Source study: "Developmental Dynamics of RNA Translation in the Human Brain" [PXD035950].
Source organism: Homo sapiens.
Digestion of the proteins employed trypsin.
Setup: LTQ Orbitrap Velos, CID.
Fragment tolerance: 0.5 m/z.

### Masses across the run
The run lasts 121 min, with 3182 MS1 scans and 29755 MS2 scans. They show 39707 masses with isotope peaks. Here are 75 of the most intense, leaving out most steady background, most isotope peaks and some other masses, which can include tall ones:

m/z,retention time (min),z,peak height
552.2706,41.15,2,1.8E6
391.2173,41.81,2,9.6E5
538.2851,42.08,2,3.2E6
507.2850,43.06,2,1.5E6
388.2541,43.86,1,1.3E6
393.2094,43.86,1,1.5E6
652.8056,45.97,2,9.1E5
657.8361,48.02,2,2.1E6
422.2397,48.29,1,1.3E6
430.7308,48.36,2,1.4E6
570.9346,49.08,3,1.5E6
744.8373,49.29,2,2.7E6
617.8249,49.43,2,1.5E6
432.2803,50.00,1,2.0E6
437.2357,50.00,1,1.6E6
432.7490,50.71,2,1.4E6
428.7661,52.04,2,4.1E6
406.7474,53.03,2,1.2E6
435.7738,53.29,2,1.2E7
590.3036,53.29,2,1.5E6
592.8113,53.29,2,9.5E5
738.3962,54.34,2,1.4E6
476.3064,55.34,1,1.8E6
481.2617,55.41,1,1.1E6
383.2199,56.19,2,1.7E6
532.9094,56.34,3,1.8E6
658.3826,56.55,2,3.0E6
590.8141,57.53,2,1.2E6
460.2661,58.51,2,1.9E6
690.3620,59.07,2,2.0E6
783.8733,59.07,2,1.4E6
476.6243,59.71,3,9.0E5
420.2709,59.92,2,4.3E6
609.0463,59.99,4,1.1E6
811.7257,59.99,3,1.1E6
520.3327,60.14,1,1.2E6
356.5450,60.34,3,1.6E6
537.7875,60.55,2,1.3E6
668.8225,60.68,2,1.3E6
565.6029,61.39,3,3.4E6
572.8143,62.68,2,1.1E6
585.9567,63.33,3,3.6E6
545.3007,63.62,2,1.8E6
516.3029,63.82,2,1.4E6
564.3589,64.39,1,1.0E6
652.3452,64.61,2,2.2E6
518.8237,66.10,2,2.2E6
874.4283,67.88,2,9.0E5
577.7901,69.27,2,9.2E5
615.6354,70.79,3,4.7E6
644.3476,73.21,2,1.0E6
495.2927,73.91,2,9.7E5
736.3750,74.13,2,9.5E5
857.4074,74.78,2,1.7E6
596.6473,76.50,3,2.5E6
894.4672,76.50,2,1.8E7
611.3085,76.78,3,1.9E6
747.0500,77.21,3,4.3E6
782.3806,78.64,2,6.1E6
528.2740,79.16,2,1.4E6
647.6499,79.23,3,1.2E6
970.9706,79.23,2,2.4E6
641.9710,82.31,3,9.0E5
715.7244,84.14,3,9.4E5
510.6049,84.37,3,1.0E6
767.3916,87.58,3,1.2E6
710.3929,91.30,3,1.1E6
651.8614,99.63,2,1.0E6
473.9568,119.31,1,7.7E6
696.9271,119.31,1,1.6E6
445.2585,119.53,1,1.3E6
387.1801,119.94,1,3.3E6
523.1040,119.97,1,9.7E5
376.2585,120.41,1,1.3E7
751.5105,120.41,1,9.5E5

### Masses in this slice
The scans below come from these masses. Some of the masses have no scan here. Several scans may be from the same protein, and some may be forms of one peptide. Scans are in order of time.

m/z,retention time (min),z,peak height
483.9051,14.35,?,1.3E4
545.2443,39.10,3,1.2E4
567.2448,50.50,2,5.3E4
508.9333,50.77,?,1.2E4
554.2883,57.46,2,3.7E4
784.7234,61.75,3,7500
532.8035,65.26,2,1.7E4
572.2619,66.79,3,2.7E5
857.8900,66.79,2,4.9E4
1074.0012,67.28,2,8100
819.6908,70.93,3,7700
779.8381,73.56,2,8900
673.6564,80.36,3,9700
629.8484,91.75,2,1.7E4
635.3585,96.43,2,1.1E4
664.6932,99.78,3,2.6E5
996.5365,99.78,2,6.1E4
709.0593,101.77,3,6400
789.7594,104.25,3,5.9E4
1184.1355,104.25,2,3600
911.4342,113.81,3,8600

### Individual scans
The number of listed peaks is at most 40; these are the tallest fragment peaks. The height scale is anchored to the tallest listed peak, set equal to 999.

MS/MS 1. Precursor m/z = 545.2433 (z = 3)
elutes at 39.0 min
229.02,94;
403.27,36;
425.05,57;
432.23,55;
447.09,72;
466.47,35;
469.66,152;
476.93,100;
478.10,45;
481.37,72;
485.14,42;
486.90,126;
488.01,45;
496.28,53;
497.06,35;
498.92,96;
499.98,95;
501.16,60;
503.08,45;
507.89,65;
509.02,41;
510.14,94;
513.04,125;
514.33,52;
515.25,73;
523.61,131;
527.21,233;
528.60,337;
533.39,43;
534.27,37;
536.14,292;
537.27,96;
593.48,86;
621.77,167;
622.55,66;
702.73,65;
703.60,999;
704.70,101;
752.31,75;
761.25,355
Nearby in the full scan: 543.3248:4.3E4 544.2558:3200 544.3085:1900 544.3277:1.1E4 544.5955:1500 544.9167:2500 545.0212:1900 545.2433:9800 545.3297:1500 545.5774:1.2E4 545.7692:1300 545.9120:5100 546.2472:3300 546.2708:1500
Annotation:
229.02,b2
528.60,y8 2+
593.48,y9 2+
621.77,y10 2+
703.60,y11 2+
761.25,y12 2+
Best hit: IDYGEYM(+15.99)DKN(+0.98)NVR (uncertain, 55%); IDYGEYM(+15.99)DKNN(+0.98)VR (uncertain, 40%)

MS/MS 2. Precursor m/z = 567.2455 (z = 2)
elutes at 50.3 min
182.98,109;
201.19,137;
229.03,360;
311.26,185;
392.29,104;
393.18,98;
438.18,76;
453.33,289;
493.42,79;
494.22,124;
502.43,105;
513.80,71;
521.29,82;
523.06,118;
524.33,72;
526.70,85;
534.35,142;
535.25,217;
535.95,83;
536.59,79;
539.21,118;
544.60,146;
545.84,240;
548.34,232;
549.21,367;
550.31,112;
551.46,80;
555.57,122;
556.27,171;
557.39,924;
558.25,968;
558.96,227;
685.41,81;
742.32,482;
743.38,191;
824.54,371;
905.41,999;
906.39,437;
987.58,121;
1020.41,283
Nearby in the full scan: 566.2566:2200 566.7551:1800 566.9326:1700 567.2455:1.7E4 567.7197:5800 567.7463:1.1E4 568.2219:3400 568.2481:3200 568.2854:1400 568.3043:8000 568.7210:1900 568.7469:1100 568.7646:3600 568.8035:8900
Annotation:
201.19,a2
229.03,b2
392.29,b3
393.18,y3
453.33,y7 2+
539.21,y4-NH3
556.27,y4
558.25,precursor-H2O 2+
685.41,y5
742.32,y6
743.38,y6 M+1
905.41,y7
906.39,y7 M+1
1020.41,y8
Best hit: IDYGEYMDK (secure, 99%)

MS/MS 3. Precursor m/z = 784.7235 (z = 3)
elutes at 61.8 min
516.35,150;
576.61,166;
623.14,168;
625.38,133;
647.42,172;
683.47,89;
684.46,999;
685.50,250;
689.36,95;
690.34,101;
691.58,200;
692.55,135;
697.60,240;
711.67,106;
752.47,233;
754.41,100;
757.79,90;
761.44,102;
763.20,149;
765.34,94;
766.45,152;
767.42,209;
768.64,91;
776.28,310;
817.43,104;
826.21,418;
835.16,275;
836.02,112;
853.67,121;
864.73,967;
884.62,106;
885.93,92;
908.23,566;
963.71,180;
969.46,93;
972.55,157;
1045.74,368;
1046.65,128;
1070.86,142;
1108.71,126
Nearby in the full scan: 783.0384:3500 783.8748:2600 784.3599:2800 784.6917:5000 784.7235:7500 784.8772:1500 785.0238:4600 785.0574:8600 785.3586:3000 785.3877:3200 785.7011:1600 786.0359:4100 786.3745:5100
Annotation:
516.35,y5
623.14,y12 2+
684.46,y7
685.50,y7 M+1
826.21,b14-H2O 2+
835.16,b14 2+
884.62,y9
1070.86,y19 2+ or y11
1108.71,b9
Best hit: VIYDKDQFVC(+71.04)GETVPAPSANK (probable, 90%)

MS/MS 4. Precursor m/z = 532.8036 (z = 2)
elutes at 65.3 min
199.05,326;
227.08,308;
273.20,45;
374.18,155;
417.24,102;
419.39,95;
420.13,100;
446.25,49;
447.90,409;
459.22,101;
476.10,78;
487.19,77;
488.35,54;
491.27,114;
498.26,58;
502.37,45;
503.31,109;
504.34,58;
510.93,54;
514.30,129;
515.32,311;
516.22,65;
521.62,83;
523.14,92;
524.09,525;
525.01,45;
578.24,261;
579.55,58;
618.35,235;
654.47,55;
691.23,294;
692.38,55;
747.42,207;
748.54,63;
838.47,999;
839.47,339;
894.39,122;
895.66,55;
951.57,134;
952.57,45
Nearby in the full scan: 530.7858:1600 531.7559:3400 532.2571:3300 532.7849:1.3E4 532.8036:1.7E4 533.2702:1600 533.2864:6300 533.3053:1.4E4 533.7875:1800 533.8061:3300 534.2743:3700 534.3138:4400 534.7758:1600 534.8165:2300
Annotation:
199.05,a2
227.08,b2
374.18,b3
420.13,y7 2+
459.22,a4
487.19,b4
491.27,y4
524.09,precursor-H2O 2+
578.24,y5
691.23,y6
692.38,y6 M+1
838.47,y7
839.47,y7 M+1
951.57,y8
952.57,y8 M+1
Best hit: IIFLSDQTK (secure, 99%)

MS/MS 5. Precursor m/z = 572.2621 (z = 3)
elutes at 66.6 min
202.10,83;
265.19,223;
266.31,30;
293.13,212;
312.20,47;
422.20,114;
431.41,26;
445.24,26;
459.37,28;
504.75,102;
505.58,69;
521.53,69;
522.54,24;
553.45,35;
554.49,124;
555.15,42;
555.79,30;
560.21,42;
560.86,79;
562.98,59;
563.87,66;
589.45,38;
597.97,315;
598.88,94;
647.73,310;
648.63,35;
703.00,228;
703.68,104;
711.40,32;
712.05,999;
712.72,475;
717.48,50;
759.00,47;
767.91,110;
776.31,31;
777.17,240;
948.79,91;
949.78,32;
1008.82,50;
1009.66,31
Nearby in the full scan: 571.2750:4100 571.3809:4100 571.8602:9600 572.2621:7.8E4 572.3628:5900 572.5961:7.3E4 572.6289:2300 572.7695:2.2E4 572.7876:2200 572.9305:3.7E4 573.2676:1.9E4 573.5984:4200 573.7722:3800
Annotation:
265.19,a2
293.13,b2
312.20,y2
422.20,b3
459.37,y3
504.75,y8 2+
554.49,y9 2+
597.97,y10 2+
647.73,y11 2+
712.05,y12 2+
717.48,y5
Best hit: YEEVSVSGFEEFHR (secure, 99%)

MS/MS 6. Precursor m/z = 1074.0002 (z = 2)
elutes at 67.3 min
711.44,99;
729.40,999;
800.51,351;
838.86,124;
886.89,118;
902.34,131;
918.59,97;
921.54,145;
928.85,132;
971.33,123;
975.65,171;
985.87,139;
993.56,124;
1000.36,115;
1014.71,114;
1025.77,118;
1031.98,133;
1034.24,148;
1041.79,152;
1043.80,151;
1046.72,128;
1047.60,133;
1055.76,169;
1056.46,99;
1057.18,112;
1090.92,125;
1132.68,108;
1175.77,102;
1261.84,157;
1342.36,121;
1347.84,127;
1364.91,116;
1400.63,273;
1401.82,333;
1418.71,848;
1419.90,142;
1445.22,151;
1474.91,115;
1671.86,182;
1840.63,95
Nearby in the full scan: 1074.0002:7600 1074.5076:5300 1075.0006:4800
Annotation: no ion series assigned
Best hit: no confident match

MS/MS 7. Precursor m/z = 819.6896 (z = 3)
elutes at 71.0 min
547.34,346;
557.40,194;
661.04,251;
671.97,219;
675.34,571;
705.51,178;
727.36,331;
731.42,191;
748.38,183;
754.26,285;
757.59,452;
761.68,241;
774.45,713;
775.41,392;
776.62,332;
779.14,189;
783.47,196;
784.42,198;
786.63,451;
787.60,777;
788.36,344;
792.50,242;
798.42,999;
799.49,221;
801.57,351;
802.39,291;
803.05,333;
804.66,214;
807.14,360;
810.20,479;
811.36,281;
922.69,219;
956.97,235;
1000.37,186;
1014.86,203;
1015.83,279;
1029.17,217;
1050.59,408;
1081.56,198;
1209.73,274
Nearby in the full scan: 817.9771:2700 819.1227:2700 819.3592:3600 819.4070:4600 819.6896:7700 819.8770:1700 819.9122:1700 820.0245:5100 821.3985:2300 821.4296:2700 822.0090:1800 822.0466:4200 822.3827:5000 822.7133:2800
Annotation: no ion series assigned
Best hit: unknown

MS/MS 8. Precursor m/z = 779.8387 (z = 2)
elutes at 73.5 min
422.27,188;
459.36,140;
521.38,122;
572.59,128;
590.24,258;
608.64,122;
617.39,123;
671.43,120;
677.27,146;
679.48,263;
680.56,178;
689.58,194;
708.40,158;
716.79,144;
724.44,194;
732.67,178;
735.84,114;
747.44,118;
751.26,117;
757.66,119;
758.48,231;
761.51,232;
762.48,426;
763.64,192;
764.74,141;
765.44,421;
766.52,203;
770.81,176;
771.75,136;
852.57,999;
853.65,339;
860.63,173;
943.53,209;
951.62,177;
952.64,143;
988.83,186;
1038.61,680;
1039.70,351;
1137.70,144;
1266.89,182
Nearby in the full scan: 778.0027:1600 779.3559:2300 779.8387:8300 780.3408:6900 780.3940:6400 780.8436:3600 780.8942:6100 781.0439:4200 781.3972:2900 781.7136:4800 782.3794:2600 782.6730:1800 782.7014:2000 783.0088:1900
Annotation:
422.27,b3
521.38,b4
679.48,a6
689.58,y12-H2O 2+ or b6-H2O
708.40,y5
747.44,y6-H2O
765.44,y6
766.52,y6 M+1
852.57,y7
853.65,y7 M+1
951.62,y8
1038.61,y9
1039.70,y9 M+1
1137.70,y10
Best hit: YEEVSVSGFEEFH (secure, 99%)

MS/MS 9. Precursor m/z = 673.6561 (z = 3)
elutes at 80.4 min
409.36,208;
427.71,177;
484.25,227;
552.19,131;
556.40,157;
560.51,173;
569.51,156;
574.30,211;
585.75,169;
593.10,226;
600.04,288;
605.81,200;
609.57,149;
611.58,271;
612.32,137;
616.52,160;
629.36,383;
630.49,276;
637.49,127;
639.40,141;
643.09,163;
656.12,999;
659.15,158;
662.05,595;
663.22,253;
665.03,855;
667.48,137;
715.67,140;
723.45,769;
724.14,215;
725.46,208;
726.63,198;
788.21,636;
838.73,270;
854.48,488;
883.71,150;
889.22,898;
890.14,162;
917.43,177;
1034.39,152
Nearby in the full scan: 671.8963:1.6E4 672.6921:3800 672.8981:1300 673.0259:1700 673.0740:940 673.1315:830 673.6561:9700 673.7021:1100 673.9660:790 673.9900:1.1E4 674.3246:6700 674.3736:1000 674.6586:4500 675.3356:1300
Annotation: no ion series assigned
Best hit: no confident match

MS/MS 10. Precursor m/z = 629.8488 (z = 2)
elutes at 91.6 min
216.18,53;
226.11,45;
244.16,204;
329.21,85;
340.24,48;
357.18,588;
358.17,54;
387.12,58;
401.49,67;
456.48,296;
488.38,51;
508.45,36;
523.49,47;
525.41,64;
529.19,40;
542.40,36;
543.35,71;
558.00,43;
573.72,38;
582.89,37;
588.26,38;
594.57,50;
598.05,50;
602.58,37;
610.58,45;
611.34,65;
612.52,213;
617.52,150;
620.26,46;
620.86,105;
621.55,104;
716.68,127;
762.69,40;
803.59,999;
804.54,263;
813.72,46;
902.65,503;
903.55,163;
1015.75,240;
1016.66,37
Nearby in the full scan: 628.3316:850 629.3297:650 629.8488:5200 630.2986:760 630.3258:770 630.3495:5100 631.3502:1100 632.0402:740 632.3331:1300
Annotation:
216.18,a2
226.11,b2-H2O
244.16,b2
329.21,a3
340.24,b3-NH3
357.18,b3
358.17,b3 M+1
456.48,b4
488.38,y4
508.45,y9 2+
525.41,b5-H2O
543.35,b5
617.52,y5
620.86,precursor-H2O 2+
716.68,y6
803.59,y7
804.54,y7 M+1
902.65,y8
903.55,y8 M+1
1015.75,y9
1016.66,y9 M+1
Best hit: NELVSVEDLLK (secure, 99%)

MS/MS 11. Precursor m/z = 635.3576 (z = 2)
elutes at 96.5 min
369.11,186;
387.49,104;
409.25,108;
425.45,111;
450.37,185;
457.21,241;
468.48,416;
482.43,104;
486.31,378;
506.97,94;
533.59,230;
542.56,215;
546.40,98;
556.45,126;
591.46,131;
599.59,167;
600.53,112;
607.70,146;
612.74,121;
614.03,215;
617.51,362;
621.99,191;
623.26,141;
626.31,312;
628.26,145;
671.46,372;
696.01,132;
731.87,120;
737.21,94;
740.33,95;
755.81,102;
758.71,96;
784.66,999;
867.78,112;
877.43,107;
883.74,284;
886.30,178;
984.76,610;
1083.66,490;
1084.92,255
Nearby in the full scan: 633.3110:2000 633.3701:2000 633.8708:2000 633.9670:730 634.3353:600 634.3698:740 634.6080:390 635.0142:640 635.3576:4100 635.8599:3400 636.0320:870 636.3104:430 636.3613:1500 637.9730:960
Annotation:
387.49,b4
457.21,y3
468.48,b5-H2O
486.31,b5
542.56,y9 2+
556.45,y4
599.59,b6
626.31,precursor-H2O 2+
671.46,y5
784.66,y6
883.74,y7
984.76,y8
1083.66,y9
Best hit: SVVTVIDVFYK (secure, 99%)

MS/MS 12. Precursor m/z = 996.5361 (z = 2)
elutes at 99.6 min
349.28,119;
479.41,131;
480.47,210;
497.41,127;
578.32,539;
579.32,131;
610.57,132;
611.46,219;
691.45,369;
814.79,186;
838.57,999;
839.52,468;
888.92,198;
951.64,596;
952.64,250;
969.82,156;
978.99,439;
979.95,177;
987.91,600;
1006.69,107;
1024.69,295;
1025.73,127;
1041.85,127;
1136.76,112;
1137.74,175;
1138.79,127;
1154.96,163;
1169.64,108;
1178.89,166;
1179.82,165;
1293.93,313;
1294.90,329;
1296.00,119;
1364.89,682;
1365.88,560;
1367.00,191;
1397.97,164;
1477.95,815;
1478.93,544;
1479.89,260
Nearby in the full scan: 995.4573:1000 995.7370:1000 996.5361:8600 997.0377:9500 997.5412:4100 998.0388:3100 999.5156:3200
Against scan 4, the neutral mass is about 927.47 Da heavier. The peaks in common include scan 4's y5, y6, y7 and y8. Moved by the same mass: that scan's b2 to 1154.96 (b11 here).
Annotation:
497.41,b5-H2O
578.32,y5
579.32,y5 M+1
610.57,b6-H2O
611.46,b6-NH3
691.45,y6
814.79,b8
838.57,y7
839.52,y7 M+1
951.64,y8
952.64,y8 M+1
987.91,precursor-H2O 2+
1024.69,b10-NH3
1025.73,b10-NH3 M+1
1041.85,b10
1136.76,b11-H2O
1137.74,b11-NH3
1138.79,b11-NH3 M+1
1154.96,b11
1178.89,y10
1293.93,y11
1364.89,y12
1365.88,y12 M+1
1397.97,b13-NH3
1477.95,y13
1478.93,y13 M+1
Best hit: QATTIIADNIIFLSDQTK (probable, 90%)

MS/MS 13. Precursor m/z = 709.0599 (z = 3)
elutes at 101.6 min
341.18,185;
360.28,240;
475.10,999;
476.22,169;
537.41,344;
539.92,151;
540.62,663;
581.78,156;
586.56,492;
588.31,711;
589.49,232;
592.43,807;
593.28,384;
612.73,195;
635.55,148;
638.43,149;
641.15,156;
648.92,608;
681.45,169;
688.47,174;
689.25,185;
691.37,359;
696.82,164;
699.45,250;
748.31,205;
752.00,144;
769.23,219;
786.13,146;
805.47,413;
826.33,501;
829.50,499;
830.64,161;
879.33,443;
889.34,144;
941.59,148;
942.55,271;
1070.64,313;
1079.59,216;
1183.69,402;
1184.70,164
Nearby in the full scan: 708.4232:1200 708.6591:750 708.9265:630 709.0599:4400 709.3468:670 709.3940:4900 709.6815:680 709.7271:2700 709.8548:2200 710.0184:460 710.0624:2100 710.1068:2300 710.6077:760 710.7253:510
Annotation:
341.18,b3
360.28,y3
475.10,y4
476.22,y4 M+1
537.41,b5-H2O
588.31,y5
589.49,y5 M+1
592.43,b11 2+
638.43,b6-H2O
648.92,b12 2+
699.45,y6-NH3
786.13,y14 2+
826.33,b15 2+
829.50,y7
830.64,y7 M+1
942.55,y8
1070.64,b10
1183.69,b11
1184.70,b11 M+1
Best hit: ILNLTTDNANILLQIDNAR (probable, 90%)

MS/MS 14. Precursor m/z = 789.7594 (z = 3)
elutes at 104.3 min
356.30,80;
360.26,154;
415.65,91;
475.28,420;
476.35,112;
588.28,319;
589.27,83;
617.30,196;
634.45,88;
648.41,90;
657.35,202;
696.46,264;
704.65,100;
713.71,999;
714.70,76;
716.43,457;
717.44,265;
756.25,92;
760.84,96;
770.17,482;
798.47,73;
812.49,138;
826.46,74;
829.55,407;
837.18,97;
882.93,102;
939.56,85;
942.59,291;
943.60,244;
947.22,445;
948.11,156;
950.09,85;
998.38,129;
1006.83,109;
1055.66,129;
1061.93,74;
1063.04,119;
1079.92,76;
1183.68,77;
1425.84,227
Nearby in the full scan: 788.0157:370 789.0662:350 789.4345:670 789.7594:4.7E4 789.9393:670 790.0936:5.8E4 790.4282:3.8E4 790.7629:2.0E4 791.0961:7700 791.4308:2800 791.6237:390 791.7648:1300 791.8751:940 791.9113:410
Relative to scan 13, the neutral mass is about 242.10 Da heavier. Shared peaks include scan 13's y3, y4, y5, y7 and y8. Moved by the same mass, divided by the ion's charge: that scan's b11 to 1425.84 (b13 here), b11 2+ to 713.71 (b13 2+ here), b12 2+ to 770.17 (b14 2+ here), b15 2+ to 947.22 (b17 2+ here).
Annotation:
356.30,b3
360.26,y3
475.28,y4
476.35,y4 M+1
588.28,y5
589.27,y5 M+1
696.46,b6
704.65,b13-H2O 2+
713.71,b13 2+
716.43,y6
717.44,y6 M+1
770.17,b14 2+
812.49,y7-NH3
826.46,b15 2+
829.55,y7
942.59,y8
947.22,b17 2+
950.09,y17 2+
1006.83,y18 2+
1055.66,y9
1061.93,b19 2+
1063.04,y19 2+
1425.84,b13
Best hit: NQILNLTTDNANILLQIDNAR (secure, 99%)

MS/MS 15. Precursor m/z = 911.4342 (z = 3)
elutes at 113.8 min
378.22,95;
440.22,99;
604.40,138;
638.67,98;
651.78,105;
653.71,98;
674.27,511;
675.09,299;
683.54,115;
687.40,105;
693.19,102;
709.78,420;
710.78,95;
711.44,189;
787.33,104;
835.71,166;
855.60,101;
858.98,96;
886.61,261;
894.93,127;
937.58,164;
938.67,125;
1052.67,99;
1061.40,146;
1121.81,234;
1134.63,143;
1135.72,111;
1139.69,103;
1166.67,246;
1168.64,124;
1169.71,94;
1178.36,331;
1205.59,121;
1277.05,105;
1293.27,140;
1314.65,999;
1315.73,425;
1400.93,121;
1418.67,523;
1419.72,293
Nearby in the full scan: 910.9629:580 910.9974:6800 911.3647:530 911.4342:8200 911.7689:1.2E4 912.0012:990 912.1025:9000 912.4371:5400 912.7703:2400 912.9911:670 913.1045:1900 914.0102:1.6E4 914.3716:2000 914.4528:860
Annotation:
378.22,y3
604.40,y5
674.27,b13 2+
709.78,b14 2+
787.33,b8
886.61,b9
1061.40,y9
1121.81,b22 2+
1134.63,a11
1178.36,b23 2+
1314.65,y12
1315.73,y12 M+1
1418.67,b14
1419.72,b14 M+1
Best hit: NVSTGDVNVEM(+15.99)NAAPGVDLTQLLNNM (uncertain, 60%)

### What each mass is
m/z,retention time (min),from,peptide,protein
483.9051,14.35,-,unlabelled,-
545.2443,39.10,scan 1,IDYGEYM(+15.99)DKN(+0.98)NVR (site uncertain),SSBP1
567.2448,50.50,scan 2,IDYGEYMDK,SSBP1
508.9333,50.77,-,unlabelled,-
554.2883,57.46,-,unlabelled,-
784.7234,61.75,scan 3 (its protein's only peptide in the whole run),VIYDKDQFVC(+71.04)GETVPAPSANK,DPH3 (rests on one peptide)
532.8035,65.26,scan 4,IIFLSDQTK,SSBP1
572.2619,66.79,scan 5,YEEVSVSGFEEFHR,TXNDC17
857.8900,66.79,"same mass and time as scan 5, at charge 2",YEEVSVSGFEEFHR,TXNDC17
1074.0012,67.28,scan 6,unlabelled,-
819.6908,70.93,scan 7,unlabelled,-
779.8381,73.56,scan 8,YEEVSVSGFEEFH,TXNDC17
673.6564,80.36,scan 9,unlabelled,-
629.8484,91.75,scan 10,NELVSVEDLLK,FIS1
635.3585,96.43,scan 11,SVVTVIDVFYK,"FLG2, a contaminant"
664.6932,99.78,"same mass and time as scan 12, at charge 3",QATTIIADNIIFLSDQTK,SSBP1
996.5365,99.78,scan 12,QATTIIADNIIFLSDQTK,SSBP1
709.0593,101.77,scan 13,ILNLTTDNANILLQIDNAR,"KRT10 (or a close relative), a contaminant"
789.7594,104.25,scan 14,NQILNLTTDNANILLQIDNAR,"KRT10 (or a close relative), a contaminant"
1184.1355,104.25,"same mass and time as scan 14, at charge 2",NQILNLTTDNANILLQIDNAR,"KRT10 (or a close relative), a contaminant"
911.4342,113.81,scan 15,NVSTGDVNVEM(+15.99)NAAPGVDLTQLLNNM (uncertain),"KRT10 (or a close relative), a contaminant, if the peptide is right"

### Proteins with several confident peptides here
- Scans 1, 2, 4 and 12: 4 peptides of Single-stranded DNA-binding protein, mitochondrial (SSBP1, Q04837). These scans cover residues 114-126 and 128-145 of its 148 residues.
- Scans 5 and 8: 2 peptides of Thioredoxin domain-containing protein 17 (TXNDC17, Q9BRA2). These scans cover residues 4-17 of its 123 residues.
- Scans 13 and 14: 2 peptides of Keratin, type I cytoskeletal 10 (KRT10, P13645), a common contaminant. These scans cover residues 208-228 of its 584 residues. Scan 15 may belong here too.